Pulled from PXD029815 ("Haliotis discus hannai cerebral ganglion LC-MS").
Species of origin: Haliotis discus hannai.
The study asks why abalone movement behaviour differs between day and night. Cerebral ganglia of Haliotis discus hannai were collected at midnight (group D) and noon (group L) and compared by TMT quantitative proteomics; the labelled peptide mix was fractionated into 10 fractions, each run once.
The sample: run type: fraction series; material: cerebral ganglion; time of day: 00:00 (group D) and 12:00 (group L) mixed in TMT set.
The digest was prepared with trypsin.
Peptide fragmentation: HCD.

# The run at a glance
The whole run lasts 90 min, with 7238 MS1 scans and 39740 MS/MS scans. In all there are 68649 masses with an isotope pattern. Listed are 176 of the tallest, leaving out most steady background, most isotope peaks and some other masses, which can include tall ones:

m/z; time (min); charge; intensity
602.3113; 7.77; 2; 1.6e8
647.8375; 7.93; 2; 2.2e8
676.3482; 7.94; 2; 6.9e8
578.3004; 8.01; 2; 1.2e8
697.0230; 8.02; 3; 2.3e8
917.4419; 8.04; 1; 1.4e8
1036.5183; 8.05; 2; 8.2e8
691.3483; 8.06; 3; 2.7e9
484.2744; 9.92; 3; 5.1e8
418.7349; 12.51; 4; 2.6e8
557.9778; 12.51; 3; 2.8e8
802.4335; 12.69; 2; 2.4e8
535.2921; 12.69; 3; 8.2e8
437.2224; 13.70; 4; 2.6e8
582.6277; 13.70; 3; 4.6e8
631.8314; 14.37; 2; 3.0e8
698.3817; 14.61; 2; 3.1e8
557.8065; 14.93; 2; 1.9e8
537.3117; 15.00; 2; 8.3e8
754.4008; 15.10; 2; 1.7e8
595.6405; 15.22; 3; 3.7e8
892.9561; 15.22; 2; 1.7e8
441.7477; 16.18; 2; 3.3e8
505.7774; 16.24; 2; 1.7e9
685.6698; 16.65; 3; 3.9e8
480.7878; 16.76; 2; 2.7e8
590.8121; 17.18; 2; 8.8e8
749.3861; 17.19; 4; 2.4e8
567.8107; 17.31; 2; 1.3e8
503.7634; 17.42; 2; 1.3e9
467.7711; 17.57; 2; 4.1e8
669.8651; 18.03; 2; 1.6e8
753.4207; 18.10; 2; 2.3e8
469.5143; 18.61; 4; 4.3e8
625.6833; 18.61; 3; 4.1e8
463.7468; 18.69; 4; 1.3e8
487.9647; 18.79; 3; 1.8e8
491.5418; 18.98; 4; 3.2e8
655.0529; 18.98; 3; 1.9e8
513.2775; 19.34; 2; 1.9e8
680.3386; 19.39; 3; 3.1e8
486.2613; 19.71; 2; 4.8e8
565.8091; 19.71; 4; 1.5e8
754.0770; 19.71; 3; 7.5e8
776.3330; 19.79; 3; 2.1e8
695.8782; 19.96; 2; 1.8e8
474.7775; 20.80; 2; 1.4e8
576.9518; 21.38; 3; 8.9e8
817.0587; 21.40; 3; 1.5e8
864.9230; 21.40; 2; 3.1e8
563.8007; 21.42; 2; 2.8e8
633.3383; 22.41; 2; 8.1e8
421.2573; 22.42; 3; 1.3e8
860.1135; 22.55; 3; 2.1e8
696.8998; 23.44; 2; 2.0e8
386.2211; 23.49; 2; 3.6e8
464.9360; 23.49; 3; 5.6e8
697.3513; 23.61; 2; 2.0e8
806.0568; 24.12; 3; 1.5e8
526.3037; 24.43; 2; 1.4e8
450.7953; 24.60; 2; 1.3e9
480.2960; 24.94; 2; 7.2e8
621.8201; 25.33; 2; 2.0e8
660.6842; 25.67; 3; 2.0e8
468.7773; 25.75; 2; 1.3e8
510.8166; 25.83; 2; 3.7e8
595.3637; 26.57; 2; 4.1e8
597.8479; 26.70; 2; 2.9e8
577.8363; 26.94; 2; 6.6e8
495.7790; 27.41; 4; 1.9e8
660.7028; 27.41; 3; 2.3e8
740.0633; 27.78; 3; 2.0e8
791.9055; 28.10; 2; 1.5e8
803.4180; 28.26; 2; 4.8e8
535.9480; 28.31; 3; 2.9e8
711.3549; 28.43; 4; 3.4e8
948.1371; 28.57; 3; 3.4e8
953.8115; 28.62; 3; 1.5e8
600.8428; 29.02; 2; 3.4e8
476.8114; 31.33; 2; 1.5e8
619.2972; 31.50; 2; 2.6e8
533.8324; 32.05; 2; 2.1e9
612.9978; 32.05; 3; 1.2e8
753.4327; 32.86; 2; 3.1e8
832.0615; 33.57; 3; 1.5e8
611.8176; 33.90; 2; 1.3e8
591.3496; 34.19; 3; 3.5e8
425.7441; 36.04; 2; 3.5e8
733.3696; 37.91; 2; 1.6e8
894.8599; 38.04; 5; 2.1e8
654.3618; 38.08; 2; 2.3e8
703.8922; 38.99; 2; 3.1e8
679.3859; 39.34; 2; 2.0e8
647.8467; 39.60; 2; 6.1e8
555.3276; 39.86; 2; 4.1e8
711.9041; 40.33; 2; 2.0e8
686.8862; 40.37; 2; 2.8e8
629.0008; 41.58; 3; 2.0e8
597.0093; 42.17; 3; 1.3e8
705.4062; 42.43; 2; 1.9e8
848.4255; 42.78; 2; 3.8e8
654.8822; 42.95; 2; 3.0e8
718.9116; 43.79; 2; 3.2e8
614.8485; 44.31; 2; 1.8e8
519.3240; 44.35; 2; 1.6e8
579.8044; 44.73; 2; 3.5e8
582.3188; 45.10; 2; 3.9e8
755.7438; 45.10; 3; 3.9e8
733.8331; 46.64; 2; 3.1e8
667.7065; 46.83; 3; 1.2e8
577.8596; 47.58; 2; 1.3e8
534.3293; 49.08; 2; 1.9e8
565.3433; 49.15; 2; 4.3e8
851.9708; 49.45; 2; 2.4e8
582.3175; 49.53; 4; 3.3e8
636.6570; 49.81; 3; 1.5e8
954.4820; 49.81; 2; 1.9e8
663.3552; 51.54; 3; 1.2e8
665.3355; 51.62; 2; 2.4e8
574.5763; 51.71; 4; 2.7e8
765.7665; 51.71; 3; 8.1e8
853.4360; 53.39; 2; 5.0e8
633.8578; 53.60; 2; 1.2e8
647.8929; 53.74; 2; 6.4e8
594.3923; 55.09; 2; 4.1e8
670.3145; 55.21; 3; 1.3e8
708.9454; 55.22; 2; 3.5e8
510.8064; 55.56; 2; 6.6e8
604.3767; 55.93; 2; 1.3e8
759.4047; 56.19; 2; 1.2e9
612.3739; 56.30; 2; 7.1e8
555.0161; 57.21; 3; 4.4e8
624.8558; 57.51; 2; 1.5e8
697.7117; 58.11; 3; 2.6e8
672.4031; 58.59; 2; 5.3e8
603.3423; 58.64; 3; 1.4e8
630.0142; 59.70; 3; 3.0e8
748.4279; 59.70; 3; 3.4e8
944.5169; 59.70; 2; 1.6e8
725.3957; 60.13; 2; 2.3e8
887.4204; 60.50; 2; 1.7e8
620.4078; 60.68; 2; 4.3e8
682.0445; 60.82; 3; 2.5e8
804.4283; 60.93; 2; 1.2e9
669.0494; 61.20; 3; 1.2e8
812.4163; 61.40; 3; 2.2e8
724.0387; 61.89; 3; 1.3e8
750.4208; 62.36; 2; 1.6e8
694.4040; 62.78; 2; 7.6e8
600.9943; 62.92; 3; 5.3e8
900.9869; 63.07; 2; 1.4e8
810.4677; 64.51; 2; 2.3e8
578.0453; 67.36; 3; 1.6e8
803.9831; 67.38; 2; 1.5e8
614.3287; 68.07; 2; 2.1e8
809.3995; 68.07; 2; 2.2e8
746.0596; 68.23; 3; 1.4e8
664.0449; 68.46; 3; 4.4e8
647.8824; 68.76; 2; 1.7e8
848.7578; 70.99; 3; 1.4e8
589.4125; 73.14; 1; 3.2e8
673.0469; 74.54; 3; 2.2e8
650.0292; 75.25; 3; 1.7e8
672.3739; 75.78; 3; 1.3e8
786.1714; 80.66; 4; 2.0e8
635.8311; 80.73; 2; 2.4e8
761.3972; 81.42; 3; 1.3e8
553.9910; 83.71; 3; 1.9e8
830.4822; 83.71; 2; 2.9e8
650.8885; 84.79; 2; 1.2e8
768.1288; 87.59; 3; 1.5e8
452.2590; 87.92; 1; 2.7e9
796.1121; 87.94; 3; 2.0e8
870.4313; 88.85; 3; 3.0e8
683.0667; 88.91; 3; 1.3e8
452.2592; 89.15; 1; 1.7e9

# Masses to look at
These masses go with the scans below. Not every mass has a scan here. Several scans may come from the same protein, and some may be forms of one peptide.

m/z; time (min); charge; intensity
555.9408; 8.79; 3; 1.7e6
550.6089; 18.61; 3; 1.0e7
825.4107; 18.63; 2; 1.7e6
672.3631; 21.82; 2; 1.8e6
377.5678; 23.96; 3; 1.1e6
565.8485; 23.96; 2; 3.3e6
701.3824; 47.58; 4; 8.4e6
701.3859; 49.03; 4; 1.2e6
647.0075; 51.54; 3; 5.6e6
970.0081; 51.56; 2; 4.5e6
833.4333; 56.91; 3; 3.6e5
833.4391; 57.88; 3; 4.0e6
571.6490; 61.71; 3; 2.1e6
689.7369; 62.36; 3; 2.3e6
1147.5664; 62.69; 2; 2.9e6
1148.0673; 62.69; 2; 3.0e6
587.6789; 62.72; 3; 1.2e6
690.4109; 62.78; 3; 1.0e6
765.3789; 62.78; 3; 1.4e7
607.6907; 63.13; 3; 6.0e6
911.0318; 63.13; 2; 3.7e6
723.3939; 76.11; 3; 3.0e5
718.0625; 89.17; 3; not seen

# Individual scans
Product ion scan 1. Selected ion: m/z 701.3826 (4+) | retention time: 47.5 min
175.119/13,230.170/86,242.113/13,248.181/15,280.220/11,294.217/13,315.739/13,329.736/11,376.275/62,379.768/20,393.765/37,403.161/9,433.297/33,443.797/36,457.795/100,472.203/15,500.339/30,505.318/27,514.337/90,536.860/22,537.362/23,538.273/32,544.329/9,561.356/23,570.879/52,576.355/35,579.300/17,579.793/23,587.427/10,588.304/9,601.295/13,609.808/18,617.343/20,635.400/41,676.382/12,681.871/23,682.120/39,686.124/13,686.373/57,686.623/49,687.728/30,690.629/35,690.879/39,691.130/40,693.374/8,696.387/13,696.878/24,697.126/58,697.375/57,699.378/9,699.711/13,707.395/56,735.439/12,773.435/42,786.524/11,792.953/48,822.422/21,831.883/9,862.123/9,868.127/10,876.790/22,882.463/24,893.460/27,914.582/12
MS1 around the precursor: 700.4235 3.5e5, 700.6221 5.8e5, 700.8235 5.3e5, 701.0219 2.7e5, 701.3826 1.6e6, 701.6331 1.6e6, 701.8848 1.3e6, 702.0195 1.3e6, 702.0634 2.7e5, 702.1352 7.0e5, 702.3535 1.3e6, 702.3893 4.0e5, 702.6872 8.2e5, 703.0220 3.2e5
Match: [TMT6plex]-K[TMT6plex]AQQLIEEADH[Oxidation]RADM[Oxidation]AEK[TMT6plex] (moderate, 70%)
Protein: Paramyosin (A0A286QYA2, Haliotis discus), if the peptide is right
Peak identities:
457.795 b4 2+
514.337 b5 2+
230.170 intact tag
376.275 y1
697.126 prec-NH3 4+
697.375 prec-NH3 4+ 13C
570.879 b6 2+
792.953 b10 2+
635.400 b7 2+
393.765 b3 2+
576.355 y3
505.318 y2
696.878 prec-H2O 4+
609.808 y8 2+
601.295 y8-NH3 2+
294.217 b1 2+
735.439 b9 2+
914.582 b4
329.736 b2 2+
786.524 b3
587.427 b1
831.883 y12 2+

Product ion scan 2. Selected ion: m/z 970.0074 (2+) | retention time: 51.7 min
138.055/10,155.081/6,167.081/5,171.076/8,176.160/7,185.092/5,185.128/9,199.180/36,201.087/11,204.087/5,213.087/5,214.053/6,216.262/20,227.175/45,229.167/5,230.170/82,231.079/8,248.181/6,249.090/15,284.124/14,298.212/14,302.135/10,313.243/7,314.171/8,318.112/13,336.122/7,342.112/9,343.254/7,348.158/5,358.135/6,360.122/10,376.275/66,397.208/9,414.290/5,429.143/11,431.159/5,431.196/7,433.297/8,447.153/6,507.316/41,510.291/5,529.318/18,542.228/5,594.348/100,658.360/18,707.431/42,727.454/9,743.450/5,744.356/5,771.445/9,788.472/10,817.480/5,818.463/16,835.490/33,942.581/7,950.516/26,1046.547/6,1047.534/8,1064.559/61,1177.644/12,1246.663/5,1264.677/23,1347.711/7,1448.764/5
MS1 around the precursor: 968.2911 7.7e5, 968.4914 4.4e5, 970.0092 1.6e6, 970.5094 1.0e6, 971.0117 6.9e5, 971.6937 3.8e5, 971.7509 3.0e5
Match: ILAETM[Oxidation]SINDQLSMK[TMT6plex] (very high, 99%)
Protein: Paramyosin (A0A286QYA2, Haliotis discus)
Peak identities:
594.348 y3
230.170 intact tag
376.275 y1
1064.559 y7
227.175 b2
707.431 y4
507.316 y2
199.180 a2
835.490 y5
950.516 y6
1264.677 y9
818.463 y5-NH3
249.090 internal TM[Oxidation]
284.124 internal AET-H2O
298.212 b3
318.112 internal TM[Oxidation]S-H2O
1177.644 y8
201.087 internal AE
302.135 internal AET
185.128 internal LA
231.079 internal TM[Oxidation]-H2O
314.171 internal LAE
1047.534 y7-NH3
336.122 internal TM[Oxidation]S
1347.711 y10-CH4SO
358.135 internal NDQ
1046.547 y7-H2O
1448.764 y11-CH4SO
817.480 y5-H2O
348.158 internal M[Oxidation]SI
1246.663 y9-H2O
744.356 b7-H2O
510.291 b5-H2O

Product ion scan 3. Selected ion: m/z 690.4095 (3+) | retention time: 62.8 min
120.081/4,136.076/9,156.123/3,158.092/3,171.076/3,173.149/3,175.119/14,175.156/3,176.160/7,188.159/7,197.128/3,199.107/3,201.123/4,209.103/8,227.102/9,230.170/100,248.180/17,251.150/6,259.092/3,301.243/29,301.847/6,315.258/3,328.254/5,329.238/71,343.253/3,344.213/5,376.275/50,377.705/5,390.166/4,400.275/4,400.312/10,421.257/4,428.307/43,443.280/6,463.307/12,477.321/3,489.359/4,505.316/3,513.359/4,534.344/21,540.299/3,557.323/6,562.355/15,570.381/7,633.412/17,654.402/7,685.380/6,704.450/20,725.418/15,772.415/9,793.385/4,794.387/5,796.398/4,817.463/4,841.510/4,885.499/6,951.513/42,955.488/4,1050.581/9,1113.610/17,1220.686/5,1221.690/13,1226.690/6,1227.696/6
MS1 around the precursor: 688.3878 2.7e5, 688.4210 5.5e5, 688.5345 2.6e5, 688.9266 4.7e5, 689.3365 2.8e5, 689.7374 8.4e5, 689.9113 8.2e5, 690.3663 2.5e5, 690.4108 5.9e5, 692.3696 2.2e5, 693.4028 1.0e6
Match: [TMT6plex]-NVNQSLLDLHAVASK[TMT6plex] at M+2 (very high, 99%)
Protein: Ferritin (Q0MUS5, Haliotis discus)
Peak identities:
230.170 intact tag
376.275 y1
534.344 y3
704.450 y5
633.412 y4
1113.610 b8
463.307 y2
772.415 b5
1227.696 b9 13C
885.499 b6
557.323 b3
1226.690 b9
443.280 b2
685.380 b4
344.213 b1
841.510 y6
421.257 y6 2+
540.299 b3-NH3

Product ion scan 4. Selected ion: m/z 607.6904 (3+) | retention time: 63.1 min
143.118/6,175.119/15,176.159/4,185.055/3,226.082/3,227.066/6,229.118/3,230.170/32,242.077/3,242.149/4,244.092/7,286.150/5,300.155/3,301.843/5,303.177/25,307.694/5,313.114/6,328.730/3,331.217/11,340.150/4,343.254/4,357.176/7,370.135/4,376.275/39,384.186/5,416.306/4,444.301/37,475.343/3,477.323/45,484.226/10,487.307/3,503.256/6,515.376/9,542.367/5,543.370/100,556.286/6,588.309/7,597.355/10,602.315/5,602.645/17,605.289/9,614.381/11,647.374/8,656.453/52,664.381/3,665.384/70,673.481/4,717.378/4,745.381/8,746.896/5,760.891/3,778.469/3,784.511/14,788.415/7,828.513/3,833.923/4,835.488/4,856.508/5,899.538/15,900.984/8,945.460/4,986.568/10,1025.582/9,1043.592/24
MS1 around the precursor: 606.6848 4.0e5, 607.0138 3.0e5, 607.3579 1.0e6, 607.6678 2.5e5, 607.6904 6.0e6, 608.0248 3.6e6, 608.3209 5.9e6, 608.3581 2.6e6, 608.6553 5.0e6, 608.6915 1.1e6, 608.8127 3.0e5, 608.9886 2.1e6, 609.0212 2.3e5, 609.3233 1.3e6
Match: [TMT6plex]-TLVIQDSGIGMTK[TMT6plex] (very high, 99%)
Protein: Heat shock protein 90 (D0V3X9, Haliotis discus)
Peak identities:
543.370 b3
665.384 y4
656.453 b4
477.323 y2
376.275 y1
444.301 b2
230.170 intact tag
1043.592 b8
899.538 b6
784.511 b5
331.217 b1
986.568 b7
515.376 a3
1025.582 b8-H2O
647.374 y4-H2O
244.092 internal QD
357.176 internal IQD
242.149 internal IQ
835.488 y6
416.306 a2
778.469 y5

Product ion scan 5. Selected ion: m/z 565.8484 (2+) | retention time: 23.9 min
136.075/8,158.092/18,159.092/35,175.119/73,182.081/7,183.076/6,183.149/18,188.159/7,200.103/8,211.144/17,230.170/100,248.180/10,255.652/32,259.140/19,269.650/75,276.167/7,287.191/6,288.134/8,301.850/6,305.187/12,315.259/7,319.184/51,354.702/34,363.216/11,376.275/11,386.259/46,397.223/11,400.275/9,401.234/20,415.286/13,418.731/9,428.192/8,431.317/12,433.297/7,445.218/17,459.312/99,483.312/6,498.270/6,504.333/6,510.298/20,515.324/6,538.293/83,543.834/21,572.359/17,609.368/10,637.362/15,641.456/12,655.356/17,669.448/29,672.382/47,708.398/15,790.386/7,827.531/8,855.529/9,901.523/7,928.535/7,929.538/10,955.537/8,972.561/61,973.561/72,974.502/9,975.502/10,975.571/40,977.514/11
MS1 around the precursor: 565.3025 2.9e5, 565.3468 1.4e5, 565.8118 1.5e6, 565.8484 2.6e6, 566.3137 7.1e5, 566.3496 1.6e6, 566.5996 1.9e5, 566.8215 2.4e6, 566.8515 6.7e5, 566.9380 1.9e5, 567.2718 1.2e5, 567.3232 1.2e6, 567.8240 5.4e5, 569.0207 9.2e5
Match: TK[TMT6plex]PLWTR (very high, 98%)
Protein: Heat shock protein 90 (D0V3X9, Haliotis discus)
Peak identities:
230.170 intact tag
459.312 b2
175.119 y1
672.382 y5
159.092 Imm-W
669.448 b4
259.140 y2-NH3
158.092 y1-NH3
445.218 y3-NH3
655.356 y5-NH3
431.317 a2
641.456 a4
397.223 internal PLW
855.529 b5
827.531 a5
276.167 y2
515.324 y6 2+
498.270 internal PLWT

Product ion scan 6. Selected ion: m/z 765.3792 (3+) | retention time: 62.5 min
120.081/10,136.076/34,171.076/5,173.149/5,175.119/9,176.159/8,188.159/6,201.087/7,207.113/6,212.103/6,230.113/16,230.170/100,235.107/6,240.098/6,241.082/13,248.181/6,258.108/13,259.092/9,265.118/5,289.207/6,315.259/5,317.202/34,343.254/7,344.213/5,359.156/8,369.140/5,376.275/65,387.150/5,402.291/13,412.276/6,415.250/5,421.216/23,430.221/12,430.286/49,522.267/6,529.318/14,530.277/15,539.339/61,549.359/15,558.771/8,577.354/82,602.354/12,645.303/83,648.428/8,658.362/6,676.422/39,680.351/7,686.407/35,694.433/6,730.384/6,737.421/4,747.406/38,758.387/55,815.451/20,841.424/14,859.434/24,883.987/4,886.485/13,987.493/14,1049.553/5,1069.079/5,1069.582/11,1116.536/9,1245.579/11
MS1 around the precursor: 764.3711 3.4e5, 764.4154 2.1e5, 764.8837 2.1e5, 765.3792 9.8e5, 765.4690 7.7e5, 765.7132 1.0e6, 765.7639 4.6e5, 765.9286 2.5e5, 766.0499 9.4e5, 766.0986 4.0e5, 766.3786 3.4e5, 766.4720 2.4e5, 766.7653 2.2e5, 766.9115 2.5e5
Match: [TMT6plex]-NADDITQEEYAEFYK[TMT6plex] (very high, 99%)
Protein: Heat shock protein 90 (D0V3X9, Haliotis discus)
Peak identities:
230.170 intact tag
645.303 b4
376.275 y1
539.339 y2
758.387 b5
686.407 y3
136.076 Imm-Y
859.434 b6
815.451 y4
230.113 internal TQ
530.277 b3
841.424 b6-H2O
987.493 b7
241.082 internal EE-H2O
258.108 internal QE
886.485 y5
1245.579 b9
120.081 Imm-F
259.092 internal EE
1116.536 b8
359.156 internal TQE
201.087 internal AE
240.098 internal QE-H2O
207.113 internal YA-CO
235.107 internal YA
212.103 internal TQ-H2O
415.250 b2
369.140 internal QEE-H2O
1049.553 y6
344.213 b1
387.150 internal QEE

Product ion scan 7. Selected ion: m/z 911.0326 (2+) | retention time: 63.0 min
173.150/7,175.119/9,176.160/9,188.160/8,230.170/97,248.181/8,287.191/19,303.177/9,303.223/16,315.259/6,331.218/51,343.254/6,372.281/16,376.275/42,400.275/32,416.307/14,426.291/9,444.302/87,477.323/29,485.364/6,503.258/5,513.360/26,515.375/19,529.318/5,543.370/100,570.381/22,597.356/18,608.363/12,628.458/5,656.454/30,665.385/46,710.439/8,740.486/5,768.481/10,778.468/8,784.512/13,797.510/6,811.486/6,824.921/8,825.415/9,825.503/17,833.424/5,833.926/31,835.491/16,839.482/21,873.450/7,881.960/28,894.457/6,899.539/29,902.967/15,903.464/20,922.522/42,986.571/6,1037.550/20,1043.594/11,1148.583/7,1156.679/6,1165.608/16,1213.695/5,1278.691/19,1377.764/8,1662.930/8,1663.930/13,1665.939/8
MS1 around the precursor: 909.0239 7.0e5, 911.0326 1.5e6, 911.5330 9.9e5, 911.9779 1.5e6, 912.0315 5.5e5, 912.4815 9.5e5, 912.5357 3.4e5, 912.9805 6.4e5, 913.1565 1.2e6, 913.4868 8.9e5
Same neutral mass as scan 4, in a different charge state and at about the same time. Recurring here: that scan's b6, b7, b8, y1, y2, y4, y5 and y6.
Match: [TMT6plex]-TLVIQDSGIGMTK[TMT6plex] (very high, 99%)
Protein: Heat shock protein 90 (D0V3X9, Haliotis discus)
Peak identities:
543.370 b3
230.170 intact tag
444.302 b2
331.218 b1
665.385 y4
922.522 y7
376.275 y1
656.454 b4
477.323 y2
899.539 b6
1037.550 y8
1278.691 y10
515.375 a3
1165.608 y9
303.223 a1
835.491 y6
416.307 a2
784.512 b5
608.363 y3
1043.594 b8
426.291 b2-H2O
1377.764 y11
778.468 y5
1148.583 y9-NH3
986.571 b7
1156.679 b9
1213.695 b10
628.458 a4

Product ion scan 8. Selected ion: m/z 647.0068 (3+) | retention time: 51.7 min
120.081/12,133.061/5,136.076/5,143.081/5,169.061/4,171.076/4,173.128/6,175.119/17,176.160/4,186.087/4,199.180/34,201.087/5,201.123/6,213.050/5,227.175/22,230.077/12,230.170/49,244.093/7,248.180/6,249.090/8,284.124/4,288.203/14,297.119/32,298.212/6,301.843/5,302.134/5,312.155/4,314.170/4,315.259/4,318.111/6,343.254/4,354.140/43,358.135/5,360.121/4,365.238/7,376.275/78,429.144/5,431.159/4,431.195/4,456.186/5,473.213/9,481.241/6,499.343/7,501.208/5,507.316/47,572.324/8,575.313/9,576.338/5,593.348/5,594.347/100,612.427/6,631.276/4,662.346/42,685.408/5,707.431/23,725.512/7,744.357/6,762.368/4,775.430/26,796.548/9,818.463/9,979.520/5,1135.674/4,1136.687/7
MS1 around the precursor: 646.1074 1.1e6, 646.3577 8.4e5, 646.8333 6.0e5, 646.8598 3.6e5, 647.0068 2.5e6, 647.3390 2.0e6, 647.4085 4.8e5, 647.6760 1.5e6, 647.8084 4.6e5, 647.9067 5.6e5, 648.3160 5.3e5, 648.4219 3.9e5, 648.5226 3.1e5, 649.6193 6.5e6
The same neutral mass as scan 2, at another charge and at about the same time. Recurring here: scan 2's b2, b3, y1, y2, y3 and y4.
Match: ILAETM[Oxidation]SINDQLSMK[TMT6plex] (very high, 99%)
Protein: Paramyosin (A0A286QYA2, Haliotis discus)
Peak identities:
594.347 y3
376.275 y1
230.170 intact tag
507.316 y2
199.180 a2
707.431 y4
227.175 b2
230.077 internal ND
818.463 y5-NH3
249.090 internal TM[Oxidation]
244.093 internal DQ
744.357 b7-H2O
201.123 internal SI
298.212 b3
173.128 internal SI-CO
358.135 internal NDQ
201.087 internal AE
576.338 y3-H2O
302.134 internal AET
762.368 b7
314.170 internal LAE
284.124 internal AET-H2O

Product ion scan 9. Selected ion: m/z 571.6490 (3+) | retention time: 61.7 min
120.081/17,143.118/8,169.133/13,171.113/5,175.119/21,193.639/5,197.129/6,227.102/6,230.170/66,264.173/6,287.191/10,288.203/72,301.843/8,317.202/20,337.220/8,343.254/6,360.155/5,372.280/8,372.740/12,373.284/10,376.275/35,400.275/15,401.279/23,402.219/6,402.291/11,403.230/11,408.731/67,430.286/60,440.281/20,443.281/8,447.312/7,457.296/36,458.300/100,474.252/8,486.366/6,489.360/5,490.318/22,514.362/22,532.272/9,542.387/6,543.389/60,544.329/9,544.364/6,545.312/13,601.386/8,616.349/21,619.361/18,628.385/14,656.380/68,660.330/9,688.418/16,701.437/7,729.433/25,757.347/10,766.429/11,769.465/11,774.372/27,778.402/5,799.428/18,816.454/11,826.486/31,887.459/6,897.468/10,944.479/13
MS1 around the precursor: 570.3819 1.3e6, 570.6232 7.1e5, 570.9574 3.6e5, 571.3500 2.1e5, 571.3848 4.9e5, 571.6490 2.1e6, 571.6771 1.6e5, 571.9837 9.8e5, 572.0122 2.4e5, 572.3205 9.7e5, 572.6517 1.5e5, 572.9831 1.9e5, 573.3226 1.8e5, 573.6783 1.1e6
Match: [TMT6plex]-RAPFDMFENK[TMT6plex] (high, 90%)
Protein: Heat shock protein 90 (D0V3X9, Haliotis discus)
Peak identities:
408.731 b5 2+
230.170 intact tag
376.275 y1
490.318 y2
440.281 b2-NH3
619.361 y3
799.428 b5-NH3
120.081 Imm-F
816.454 b5
766.429 y4
897.468 y5
474.252 b6 2+
193.639 b1 2+
360.155 internal PFD

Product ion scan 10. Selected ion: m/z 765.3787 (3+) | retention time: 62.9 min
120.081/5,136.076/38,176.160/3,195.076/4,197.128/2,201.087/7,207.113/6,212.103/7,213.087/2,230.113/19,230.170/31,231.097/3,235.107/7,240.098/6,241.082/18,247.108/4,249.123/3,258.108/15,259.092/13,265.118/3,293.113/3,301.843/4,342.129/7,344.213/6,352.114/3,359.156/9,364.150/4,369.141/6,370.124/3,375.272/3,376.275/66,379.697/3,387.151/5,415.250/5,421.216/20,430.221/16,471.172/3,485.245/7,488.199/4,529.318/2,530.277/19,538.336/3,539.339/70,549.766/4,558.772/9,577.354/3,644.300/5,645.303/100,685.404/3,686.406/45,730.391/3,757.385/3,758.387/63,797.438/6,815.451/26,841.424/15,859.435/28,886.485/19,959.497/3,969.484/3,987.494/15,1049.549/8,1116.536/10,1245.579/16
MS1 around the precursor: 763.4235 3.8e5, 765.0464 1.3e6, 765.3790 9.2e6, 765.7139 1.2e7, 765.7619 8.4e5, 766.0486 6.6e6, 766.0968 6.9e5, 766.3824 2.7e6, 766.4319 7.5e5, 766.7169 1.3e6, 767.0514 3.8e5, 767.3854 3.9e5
The same precursor as scan 6 and at about the same time. Shared peaks include that scan's b8, b9, y1, y2, y3, y4, y5 and y6.
Match: [TMT6plex]-NADDITQEEYAEFYK[TMT6plex] (very high, 99%)
Protein: Heat shock protein 90 (D0V3X9, Haliotis discus)
Peak identities:
645.303 b4
539.339 y2
376.275 y1
758.387 b5
686.406 y3
136.076 Imm-Y
230.170 intact tag
859.435 b6
815.451 y4
230.113 internal TQ
886.485 y5
530.277 b3
241.082 internal EE-H2O
1245.579 b9
987.494 b7
841.424 b6-H2O
258.108 internal QE
259.092 internal EE
1116.536 b8
359.156 internal TQE
1049.549 y6
235.107 internal YA
212.103 internal TQ-H2O
201.087 internal AE
344.213 b1
207.113 internal YA-CO
369.141 internal QEE-H2O
797.438 y4-H2O
240.098 internal QE-H2O
415.250 b2
387.151 internal QEE
120.081 Imm-F
488.199 internal TQEE
364.150 internal EYA
265.118 internal EY-CO
969.484 b7-H2O
730.391 a5
293.113 internal EY
231.097 internal EE-CO
959.497 a7

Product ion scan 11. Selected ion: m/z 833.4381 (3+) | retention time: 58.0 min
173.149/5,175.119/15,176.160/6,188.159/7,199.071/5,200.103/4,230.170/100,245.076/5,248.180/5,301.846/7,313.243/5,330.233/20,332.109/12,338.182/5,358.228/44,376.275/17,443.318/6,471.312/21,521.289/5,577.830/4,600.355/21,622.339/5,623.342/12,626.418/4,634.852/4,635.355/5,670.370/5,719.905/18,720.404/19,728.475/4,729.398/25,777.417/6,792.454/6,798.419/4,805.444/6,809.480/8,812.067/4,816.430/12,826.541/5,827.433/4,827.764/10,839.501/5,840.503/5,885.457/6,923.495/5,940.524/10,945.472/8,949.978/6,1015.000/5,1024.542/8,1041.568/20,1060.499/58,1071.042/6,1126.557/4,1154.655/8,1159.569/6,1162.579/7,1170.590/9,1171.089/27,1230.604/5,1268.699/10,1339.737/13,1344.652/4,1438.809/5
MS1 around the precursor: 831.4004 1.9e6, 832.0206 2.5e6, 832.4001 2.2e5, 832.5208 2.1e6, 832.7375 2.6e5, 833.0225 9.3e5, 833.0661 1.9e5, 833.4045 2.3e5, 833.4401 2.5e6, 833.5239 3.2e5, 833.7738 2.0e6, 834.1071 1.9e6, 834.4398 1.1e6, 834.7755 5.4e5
Match: [TMT6plex]-QIEESEDVANLTMNK[TMT6plex]YR (very high, 99%)
Protein: Paramyosin (A0A286QYA2, Haliotis discus)
Peak identities:
230.170 intact tag
1060.499 b7
358.228 b1
729.398 b4
600.355 b3
471.312 b2
330.233 a1
1041.568 y6
720.404 y10 2+ 13C
719.905 y10 2+
175.119 y1
1339.737 y9
332.109 internal SED
816.430 b5
940.524 y5
827.764 prec-NH3 3+
1268.699 y8
1024.542 y6-NH3
809.480 y4
945.472 b6
1154.655 y7
792.454 y4-NH3
885.457 y13 2+
1159.569 b8
777.417 y11 2+
443.318 a2
949.978 y14 2+
1071.042 y16 2+
670.370 y9 2+
521.289 y6 2+
1230.604 b9
635.355 y8 2+ 13C
923.495 y5-NH3
338.182 y2
245.076 internal ED
1438.809 y10
827.433 prec-H2O 3+
634.852 y8 2+
577.830 y7 2+
1344.652 b10
798.419 b5-H2O

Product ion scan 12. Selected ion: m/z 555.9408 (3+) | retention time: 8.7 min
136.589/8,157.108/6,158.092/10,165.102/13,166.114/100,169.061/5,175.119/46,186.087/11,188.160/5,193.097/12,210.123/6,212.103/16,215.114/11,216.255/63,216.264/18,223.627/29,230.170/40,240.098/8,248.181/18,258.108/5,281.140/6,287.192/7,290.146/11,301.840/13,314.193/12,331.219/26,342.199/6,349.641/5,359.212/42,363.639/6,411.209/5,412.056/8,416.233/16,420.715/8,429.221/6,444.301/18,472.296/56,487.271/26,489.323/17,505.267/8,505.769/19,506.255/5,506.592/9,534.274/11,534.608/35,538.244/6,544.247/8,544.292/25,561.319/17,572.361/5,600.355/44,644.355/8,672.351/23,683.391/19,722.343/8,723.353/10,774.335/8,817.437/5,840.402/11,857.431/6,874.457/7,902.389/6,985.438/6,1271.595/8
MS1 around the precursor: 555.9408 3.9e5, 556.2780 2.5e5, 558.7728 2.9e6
Match: [TMT6plex]-EIQM[Oxidation]QTEDDRR (very high, 99%)
Protein: Paramyosin (A0A286QYA2, Haliotis discus)
Peak identities:
166.114 y2 2+
472.296 b2
175.119 y1
600.355 b3
359.212 b1
230.170 intact tag
534.608 prec-CH4SO 3+
223.627 y3 2+
331.219 y2
683.391 b4-CH4SO
444.301 a2
314.193 y2-NH3
215.114 y3-NH3 2+
158.092 y1-NH3
1271.595 b9-CH4SO
544.247 y4-NH3
774.335 y6-NH3
281.140 y4 2+
429.221 y3-NH3
157.108 y1-H2O
857.431 b5-H2O
902.389 y7-NH3
572.361 a3

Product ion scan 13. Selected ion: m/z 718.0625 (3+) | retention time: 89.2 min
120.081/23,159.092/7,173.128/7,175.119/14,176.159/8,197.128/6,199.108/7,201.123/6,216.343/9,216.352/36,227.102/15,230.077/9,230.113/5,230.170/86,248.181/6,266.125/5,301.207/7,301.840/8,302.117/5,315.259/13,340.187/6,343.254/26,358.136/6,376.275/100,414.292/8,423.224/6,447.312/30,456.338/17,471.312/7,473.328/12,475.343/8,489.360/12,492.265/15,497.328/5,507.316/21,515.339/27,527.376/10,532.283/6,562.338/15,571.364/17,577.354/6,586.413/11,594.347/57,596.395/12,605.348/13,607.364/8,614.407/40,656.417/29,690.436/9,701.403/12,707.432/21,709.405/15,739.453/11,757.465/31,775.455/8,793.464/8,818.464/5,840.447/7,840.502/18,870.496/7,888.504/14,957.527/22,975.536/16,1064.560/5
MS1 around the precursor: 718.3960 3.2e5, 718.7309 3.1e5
Compared with scan 2, this peptide measures about 213.17 Da heavier. Shared peaks include that scan's y1, y2, y3, y4 and y7.
Match: [TMT6plex]-ILAETMSINDQLSMK[TMT6plex] (very high, 99%)
Protein: Paramyosin (A0A286QYA2, Haliotis discus)
Peak identities:
376.275 y1
230.170 intact tag
594.347 y3
757.465 b5
656.417 b4
343.254 b1
957.527 b7-H2O
707.432 y4
507.316 y2
456.338 b2
975.536 b7
888.504 b6
315.259 a1
739.453 b5-H2O
527.376 b3
870.496 b6-H2O
358.136 internal NDQ
818.464 y5-NH3
1064.560 y7

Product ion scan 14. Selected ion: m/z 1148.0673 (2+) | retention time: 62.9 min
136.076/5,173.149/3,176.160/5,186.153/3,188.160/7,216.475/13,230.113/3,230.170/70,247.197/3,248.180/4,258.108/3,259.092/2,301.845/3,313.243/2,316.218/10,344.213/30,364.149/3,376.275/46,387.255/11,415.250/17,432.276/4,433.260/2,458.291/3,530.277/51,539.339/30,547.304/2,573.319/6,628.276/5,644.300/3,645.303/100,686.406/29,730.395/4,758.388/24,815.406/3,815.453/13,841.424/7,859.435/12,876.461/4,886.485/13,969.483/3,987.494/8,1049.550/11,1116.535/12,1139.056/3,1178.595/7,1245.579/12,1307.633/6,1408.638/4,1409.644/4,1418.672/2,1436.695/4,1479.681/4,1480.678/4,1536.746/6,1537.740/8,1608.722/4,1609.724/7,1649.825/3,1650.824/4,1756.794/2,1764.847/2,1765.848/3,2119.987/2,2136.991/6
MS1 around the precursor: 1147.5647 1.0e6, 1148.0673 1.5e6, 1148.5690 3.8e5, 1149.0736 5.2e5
Match: [TMT6plex]-NADDITQEEYAEFYK[TMT6plex] at M+1 (very high, 99%)
Protein: Heat shock protein 90 (D0V3X9, Haliotis discus)
Peak identities:
645.303 b4
230.170 intact tag
530.277 b3
376.275 y1
344.213 b1
539.339 y2
686.406 y3
758.388 b5
415.250 b2
886.485 y5
815.453 y4
1116.535 b8
1245.579 b9
859.435 b6
387.255 a2
1049.550 y6
316.218 a1
987.494 b7
1537.740 y10 13C
841.424 b6-H2O
1178.595 y7
1609.724 b12 13C
1307.633 y8
1536.746 y10
628.276 b4-NH3
136.076 Imm-Y
1650.824 y11 13C
1480.678 b11 13C
1409.644 b10 13C
1479.681 b11
1408.638 b10
730.395 a5
1608.722 b12
969.483 b7-H2O
1649.825 y11
1139.056 prec-NH3 2+
1765.848 y12 13C
230.113 internal TQ
364.149 internal EYA
258.108 internal QE
1764.847 y12
259.092 internal EE
1418.672 y9-NH3

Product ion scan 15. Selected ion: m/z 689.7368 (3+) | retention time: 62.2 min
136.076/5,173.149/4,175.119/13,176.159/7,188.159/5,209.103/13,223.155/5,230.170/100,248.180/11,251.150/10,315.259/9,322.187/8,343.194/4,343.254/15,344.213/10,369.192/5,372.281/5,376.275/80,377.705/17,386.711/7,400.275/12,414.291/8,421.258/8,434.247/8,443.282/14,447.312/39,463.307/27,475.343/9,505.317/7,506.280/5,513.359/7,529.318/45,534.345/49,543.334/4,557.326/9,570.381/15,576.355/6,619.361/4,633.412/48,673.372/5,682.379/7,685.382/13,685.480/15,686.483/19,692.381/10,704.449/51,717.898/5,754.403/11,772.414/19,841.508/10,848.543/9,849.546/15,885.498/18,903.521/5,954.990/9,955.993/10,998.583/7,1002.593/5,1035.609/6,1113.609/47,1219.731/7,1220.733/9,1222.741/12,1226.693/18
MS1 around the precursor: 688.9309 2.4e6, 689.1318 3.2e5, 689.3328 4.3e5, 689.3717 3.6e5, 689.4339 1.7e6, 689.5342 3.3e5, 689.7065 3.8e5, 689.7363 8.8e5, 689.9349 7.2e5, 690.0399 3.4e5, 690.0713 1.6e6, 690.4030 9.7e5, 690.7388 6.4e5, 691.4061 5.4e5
Match: [TMT6plex]-NVNQSLLDLHAVASK[TMT6plex] (very high, 99%)
Protein: Ferritin (Q0MUS5, Haliotis discus)
Peak identities:
230.170 intact tag
376.275 y1
704.449 y5
534.345 y3
633.412 y4
1113.609 b8
463.307 y2
772.414 b5
885.498 b6
1226.693 b9
443.282 b2
685.382 b4
209.103 internal HA
754.403 b5-H2O
841.508 y6
344.213 b1
251.150 internal LH
557.326 b3
322.187 internal LHA
421.258 y6 2+
998.583 b7
682.379 b10 2+
673.372 b10-H2O 2+
223.155 y2-H2O 2+
717.898 b11 2+

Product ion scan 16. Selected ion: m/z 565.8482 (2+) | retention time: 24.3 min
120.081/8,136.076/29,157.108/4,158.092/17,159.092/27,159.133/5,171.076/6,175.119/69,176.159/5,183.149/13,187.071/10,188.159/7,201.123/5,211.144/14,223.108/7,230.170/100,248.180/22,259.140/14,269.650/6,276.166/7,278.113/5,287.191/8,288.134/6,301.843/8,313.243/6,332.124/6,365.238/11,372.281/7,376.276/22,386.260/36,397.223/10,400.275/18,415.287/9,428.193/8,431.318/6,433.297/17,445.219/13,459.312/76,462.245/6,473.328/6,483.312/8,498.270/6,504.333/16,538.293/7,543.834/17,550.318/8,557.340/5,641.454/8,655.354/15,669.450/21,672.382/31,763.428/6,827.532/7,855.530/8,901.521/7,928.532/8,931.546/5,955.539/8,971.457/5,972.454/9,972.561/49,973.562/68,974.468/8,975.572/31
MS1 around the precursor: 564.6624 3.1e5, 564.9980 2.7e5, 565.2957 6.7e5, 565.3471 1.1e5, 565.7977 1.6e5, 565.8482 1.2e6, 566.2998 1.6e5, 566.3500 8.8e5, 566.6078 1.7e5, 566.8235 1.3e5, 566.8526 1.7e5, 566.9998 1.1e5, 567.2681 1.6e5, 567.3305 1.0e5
Same precursor as scan 5 and at about the same time. Shared peaks include scan 5's b2, b4, b5, y1, y2 and y5.
Match: TK[TMT6plex]PLWTR (high, 90%)
Protein: Heat shock protein 90 (D0V3X9, Haliotis discus)
Peak identities:
230.170 intact tag
459.312 b2
175.119 y1
672.382 y5
159.092 Imm-W
669.450 b4
158.092 y1-NH3
655.354 y5-NH3
259.140 y2-NH3
445.219 y3-NH3
397.223 internal PLW
641.454 a4
855.530 b5
827.532 a5
276.166 y2
498.270 internal PLWT
462.245 y3
431.318 a2
157.108 y1-H2O

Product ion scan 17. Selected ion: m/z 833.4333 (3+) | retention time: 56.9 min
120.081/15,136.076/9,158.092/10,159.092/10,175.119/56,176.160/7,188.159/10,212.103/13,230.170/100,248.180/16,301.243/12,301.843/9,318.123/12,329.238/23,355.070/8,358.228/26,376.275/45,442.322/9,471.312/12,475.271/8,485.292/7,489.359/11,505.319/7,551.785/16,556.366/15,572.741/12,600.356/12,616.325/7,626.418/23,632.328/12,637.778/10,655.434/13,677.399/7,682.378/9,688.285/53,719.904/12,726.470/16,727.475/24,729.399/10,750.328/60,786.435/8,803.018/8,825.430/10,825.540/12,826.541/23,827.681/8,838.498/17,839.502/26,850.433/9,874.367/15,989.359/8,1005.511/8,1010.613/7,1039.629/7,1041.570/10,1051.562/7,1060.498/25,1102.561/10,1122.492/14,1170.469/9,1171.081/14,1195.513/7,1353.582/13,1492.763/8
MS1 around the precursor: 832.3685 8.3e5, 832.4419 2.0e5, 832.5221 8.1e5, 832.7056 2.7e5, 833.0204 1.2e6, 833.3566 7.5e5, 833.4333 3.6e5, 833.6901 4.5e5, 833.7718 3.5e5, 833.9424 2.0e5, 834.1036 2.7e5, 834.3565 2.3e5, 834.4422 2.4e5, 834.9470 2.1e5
Same precursor as scan 11. The peaks in common include scan 11's b1, b2, b3, b4, b7, y1, y6 and y10 2+.
Match: [TMT6plex]-QIEESEDVANLTMNK[TMT6plex]YR (high, 90%)
Protein: Paramyosin (A0A286QYA2, Haliotis discus)
Peak identities:
230.170 intact tag
175.119 y1
358.228 b1
1060.498 b7
600.356 b3
719.904 y10 2+
471.312 b2
1041.570 y6
729.399 b4
158.092 y1-NH3
136.076 Imm-Y

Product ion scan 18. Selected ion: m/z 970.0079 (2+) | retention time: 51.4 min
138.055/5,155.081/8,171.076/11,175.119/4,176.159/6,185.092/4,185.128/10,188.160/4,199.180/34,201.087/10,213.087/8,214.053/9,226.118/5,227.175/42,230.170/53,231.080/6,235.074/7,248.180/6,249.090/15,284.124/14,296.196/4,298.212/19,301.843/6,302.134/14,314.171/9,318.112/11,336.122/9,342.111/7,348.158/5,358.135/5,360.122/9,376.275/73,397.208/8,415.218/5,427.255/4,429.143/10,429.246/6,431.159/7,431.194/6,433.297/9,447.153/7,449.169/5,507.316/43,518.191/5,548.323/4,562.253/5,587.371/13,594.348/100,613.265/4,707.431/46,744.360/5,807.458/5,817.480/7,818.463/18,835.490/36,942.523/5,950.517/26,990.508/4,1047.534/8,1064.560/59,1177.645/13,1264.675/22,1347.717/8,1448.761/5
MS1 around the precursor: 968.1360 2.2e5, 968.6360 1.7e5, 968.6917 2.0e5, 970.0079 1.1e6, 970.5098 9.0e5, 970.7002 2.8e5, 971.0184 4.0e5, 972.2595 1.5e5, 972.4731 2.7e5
Same precursor as scan 2 and at about the same time. Recurring here: scan 2's y2, y3, y4, y5, y6, y7, y8 and y9.
Match: ILAETM[Oxidation]SINDQLSMK[TMT6plex] (very high, 99%)
Protein: Paramyosin (A0A286QYA2, Haliotis discus)
Peak identities:
594.348 y3
376.275 y1
1064.560 y7
230.170 intact tag
707.431 y4
507.316 y2
227.175 b2
835.490 y5
199.180 a2
950.517 y6
1264.675 y9
298.212 b3
818.463 y5-NH3
249.090 internal TM[Oxidation]
284.124 internal AET-H2O
302.134 internal AET
1177.645 y8
318.112 internal TM[Oxidation]S-H2O
185.128 internal LA
201.087 internal AE
336.122 internal TM[Oxidation]S
314.171 internal LAE
1047.534 y7-NH3
1347.717 y10-CH4SO
235.074 internal M[Oxidation]S
817.480 y5-H2O
231.080 internal TM[Oxidation]-H2O
358.135 internal NDQ
415.218 internal LAET
348.158 internal M[Oxidation]SI
1448.761 y11-CH4SO
744.360 b7-H2O
449.169 internal AETM[Oxidation]
427.255 b4

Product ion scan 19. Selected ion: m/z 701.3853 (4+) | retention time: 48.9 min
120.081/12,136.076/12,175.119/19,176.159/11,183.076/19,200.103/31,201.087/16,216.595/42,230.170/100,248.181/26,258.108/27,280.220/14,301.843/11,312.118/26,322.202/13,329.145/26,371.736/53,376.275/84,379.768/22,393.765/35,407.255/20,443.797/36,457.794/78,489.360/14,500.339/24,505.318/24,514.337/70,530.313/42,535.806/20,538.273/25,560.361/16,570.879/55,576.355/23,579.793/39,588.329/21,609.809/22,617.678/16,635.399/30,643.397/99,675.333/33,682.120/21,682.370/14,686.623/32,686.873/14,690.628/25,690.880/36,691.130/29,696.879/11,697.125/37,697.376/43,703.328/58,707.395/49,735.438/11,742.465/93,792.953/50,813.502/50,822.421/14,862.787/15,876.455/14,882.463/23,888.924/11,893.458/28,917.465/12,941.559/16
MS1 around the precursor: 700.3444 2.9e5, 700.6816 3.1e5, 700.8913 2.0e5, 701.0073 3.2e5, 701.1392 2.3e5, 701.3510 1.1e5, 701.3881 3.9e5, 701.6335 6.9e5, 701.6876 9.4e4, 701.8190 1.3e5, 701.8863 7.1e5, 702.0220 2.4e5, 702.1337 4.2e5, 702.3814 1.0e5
Match: [TMT6plex]-K[TMT6plex]AQQLIEEADH[Oxidation]RADM[Oxidation]AEK[TMT6plex] (very low, 35%)
Protein: Paramyosin (A0A286QYA2, Haliotis discus), if the peptide is right
Peak identities:
230.170 intact tag
376.275 y1
457.794 b4 2+
514.337 b5 2+
570.879 b6 2+
792.953 b10 2+
697.376 prec-NH3 4+ 13C
697.125 prec-NH3 4+
393.765 b3 2+
635.399 b7 2+
505.318 y2
576.355 y3
609.809 y8 2+
696.879 prec-H2O 4+
735.438 b9 2+

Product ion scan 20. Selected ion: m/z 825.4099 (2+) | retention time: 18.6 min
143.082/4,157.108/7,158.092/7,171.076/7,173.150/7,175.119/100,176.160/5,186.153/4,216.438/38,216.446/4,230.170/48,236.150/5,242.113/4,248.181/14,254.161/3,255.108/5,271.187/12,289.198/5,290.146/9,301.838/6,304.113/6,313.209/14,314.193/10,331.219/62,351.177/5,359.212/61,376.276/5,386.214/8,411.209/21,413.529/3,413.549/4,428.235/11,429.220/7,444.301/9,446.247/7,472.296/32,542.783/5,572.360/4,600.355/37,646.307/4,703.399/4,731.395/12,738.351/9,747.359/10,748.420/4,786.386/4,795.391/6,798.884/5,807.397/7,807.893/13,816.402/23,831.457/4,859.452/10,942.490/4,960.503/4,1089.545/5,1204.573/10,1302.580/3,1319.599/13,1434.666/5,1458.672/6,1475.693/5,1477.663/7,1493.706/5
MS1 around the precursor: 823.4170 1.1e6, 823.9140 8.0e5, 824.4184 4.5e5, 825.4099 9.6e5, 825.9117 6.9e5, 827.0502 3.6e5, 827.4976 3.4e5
Against scan 12, this peptide measures about 16.00 Da lighter. The peaks in common include scan 12's b1, b2, b3, y1 and y2.
Match: [TMT6plex]-EIQMQTEDDRR (very high, 99%)
Protein: Paramyosin (A0A286QYA2, Haliotis discus)
Peak identities:
175.119 y1
331.219 y2
359.212 b1
230.170 intact tag
600.355 b3
472.296 b2
816.402 prec-H2O 2+
313.209 y2-H2O
1319.599 b9
731.395 b4
428.235 y3-H2O
859.452 b5
1204.573 b8
314.193 y2-NH3
444.301 a2
738.351 b10 2+
158.092 y1-NH3
429.220 y3-NH3
157.108 y1-H2O
446.247 y3
1458.672 b10-NH3
1475.693 b10
1089.545 b7
960.503 b6
831.457 a5
572.360 a3
703.399 a4
646.307 y10 2+
942.490 b6-H2O
1302.580 b9-NH3

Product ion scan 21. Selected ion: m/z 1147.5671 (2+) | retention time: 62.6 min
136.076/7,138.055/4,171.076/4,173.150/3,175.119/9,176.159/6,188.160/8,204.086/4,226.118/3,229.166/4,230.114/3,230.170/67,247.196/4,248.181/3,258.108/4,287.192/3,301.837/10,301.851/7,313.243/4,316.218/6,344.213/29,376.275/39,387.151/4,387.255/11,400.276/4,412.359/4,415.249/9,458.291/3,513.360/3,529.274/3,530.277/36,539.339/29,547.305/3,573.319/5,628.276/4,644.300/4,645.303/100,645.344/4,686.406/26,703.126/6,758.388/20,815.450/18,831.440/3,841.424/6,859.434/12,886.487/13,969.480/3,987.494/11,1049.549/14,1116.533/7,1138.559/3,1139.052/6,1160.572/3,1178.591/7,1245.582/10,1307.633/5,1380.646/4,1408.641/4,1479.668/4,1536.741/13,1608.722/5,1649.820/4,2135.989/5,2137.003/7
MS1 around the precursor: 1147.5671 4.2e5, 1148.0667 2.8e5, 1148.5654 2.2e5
The same neutral mass as scan 6, at another charge and at about the same time. Shared peaks include scan 6's b8, b9, y1, y2, y3, y4, y5 and y6.
Match: [TMT6plex]-NADDITQEEYAEFYK[TMT6plex] (very high, 99%)
Protein: Heat shock protein 90 (D0V3X9, Haliotis discus)
Peak identities:
645.303 b4
230.170 intact tag
376.275 y1
530.277 b3
539.339 y2
344.213 b1
686.406 y3
758.388 b5
815.450 y4
1049.549 y6
1536.741 y10
886.487 y5
859.434 b6
987.494 b7
387.255 a2
1245.582 b9
415.249 b2
1116.533 b8
1178.591 y7
136.076 Imm-Y
1139.052 prec-NH3 2+
841.424 b6-H2O
316.218 a1
1307.633 y8
1608.722 b12
1479.668 b11
1649.820 y11
1408.641 b10
1380.646 a10
628.276 b4-NH3
258.108 internal QE
387.151 internal QEE
969.480 b7-H2O
1160.572 y7-H2O
1138.559 prec-H2O 2+
831.440 a6
230.114 internal TQ

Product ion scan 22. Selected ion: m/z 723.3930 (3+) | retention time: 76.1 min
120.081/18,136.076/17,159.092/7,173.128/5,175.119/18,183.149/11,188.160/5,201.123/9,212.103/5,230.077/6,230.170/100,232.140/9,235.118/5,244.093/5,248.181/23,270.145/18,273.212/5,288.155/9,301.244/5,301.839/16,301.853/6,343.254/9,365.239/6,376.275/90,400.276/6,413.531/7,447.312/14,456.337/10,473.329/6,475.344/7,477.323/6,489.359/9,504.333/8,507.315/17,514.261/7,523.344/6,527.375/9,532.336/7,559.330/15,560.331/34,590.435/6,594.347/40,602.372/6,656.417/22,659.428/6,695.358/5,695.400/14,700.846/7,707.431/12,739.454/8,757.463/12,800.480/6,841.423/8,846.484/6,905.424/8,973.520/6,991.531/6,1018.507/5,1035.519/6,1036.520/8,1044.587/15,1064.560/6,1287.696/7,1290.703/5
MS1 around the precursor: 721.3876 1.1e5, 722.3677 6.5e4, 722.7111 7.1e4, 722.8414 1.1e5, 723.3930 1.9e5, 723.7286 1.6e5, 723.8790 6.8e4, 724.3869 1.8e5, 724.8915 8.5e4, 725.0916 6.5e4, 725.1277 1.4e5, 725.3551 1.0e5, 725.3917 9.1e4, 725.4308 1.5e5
Relative to scan 18, this peptide measures about 229.16 Da heavier. Shared peaks include that scan's y1, y2, y3, y4 and y7. Moved by the same mass: that scan's b2 to 456.337, b3 to 527.375, b4 to 656.417.
Match: [TMT6plex]-ILAETM[Oxidation]SINDQLSMK[TMT6plex] (very high, 99%)
Protein: Paramyosin (A0A286QYA2, Haliotis discus)
Peak identities:
230.170 intact tag
376.275 y1
594.347 y3
656.417 b4
507.315 y2
757.463 b5
707.431 y4
456.337 b2
343.254 b1
527.375 b3
739.454 b5-H2O
1064.560 y7
973.520 b7-H2O
991.531 b7

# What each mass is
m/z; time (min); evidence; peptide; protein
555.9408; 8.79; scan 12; [TMT6plex]-EIQM[Oxidation]QTEDDRR; Paramyosin (A0A286QYA2)
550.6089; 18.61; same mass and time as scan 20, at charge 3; [TMT6plex]-EIQMQTEDDRR; Paramyosin (A0A286QYA2)
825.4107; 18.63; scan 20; [TMT6plex]-EIQMQTEDDRR; Paramyosin (A0A286QYA2)
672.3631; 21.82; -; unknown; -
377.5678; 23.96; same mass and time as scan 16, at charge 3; TK[TMT6plex]PLWTR; Heat shock protein 90 (D0V3X9)
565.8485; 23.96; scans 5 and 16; TK[TMT6plex]PLWTR; Heat shock protein 90 (D0V3X9)
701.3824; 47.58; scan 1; [TMT6plex]-K[TMT6plex]AQQLIEEADH[Oxidation]RADM[Oxidation]AEK[TMT6plex] (uncertain); Paramyosin (A0A286QYA2), if the peptide is right
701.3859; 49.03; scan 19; [TMT6plex]-K[TMT6plex]AQQLIEEADH[Oxidation]RADM[Oxidation]AEK[TMT6plex] (only a guess); Paramyosin (A0A286QYA2), if the peptide is right
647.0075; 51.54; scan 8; ILAETM[Oxidation]SINDQLSMK[TMT6plex]; Paramyosin (A0A286QYA2)
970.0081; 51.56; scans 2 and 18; ILAETM[Oxidation]SINDQLSMK[TMT6plex]; Paramyosin (A0A286QYA2)
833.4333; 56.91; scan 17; [TMT6plex]-QIEESEDVANLTMNK[TMT6plex]YR; Paramyosin (A0A286QYA2)
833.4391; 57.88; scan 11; [TMT6plex]-QIEESEDVANLTMNK[TMT6plex]YR; Paramyosin (A0A286QYA2)
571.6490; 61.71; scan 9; [TMT6plex]-RAPFDMFENK[TMT6plex]; Heat shock protein 90 (D0V3X9)
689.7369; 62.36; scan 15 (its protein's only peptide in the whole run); [TMT6plex]-NVNQSLLDLHAVASK[TMT6plex]; Ferritin (Q0MUS5) (rests on one peptide)
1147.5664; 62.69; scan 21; [TMT6plex]-NADDITQEEYAEFYK[TMT6plex]; Heat shock protein 90 (D0V3X9)
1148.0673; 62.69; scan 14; [TMT6plex]-NADDITQEEYAEFYK[TMT6plex] at M+1; Heat shock protein 90 (D0V3X9)
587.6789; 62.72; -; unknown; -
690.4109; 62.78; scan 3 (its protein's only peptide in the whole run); [TMT6plex]-NVNQSLLDLHAVASK[TMT6plex] at M+2; Ferritin (Q0MUS5) (rests on one peptide)
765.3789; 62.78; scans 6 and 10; [TMT6plex]-NADDITQEEYAEFYK[TMT6plex]; Heat shock protein 90 (D0V3X9)
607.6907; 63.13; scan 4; [TMT6plex]-TLVIQDSGIGMTK[TMT6plex]; Heat shock protein 90 (D0V3X9)
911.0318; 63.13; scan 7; [TMT6plex]-TLVIQDSGIGMTK[TMT6plex]; Heat shock protein 90 (D0V3X9)
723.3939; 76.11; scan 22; [TMT6plex]-ILAETM[Oxidation]SINDQLSMK[TMT6plex]; Paramyosin (A0A286QYA2)
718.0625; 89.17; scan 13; [TMT6plex]-ILAETMSINDQLSMK[TMT6plex]; Paramyosin (A0A286QYA2)

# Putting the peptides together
- Scans 2, 8, 11, 12, 13, 17, 18, 20 and 22: 3 peptides of Paramyosin (A0A286QYA2, Haliotis discus). These scans cover residues 772-797 and 804-820 of its 860 residues. Scans 1 and 19 may belong here too.
- Scans 4, 5, 6, 7, 9, 10, 14, 16 and 21: 4 peptides of Heat shock protein 90 (D0V3X9, Haliotis discus). These scans cover residues 85-97, 288-309 and 341-350 of its 728 residues.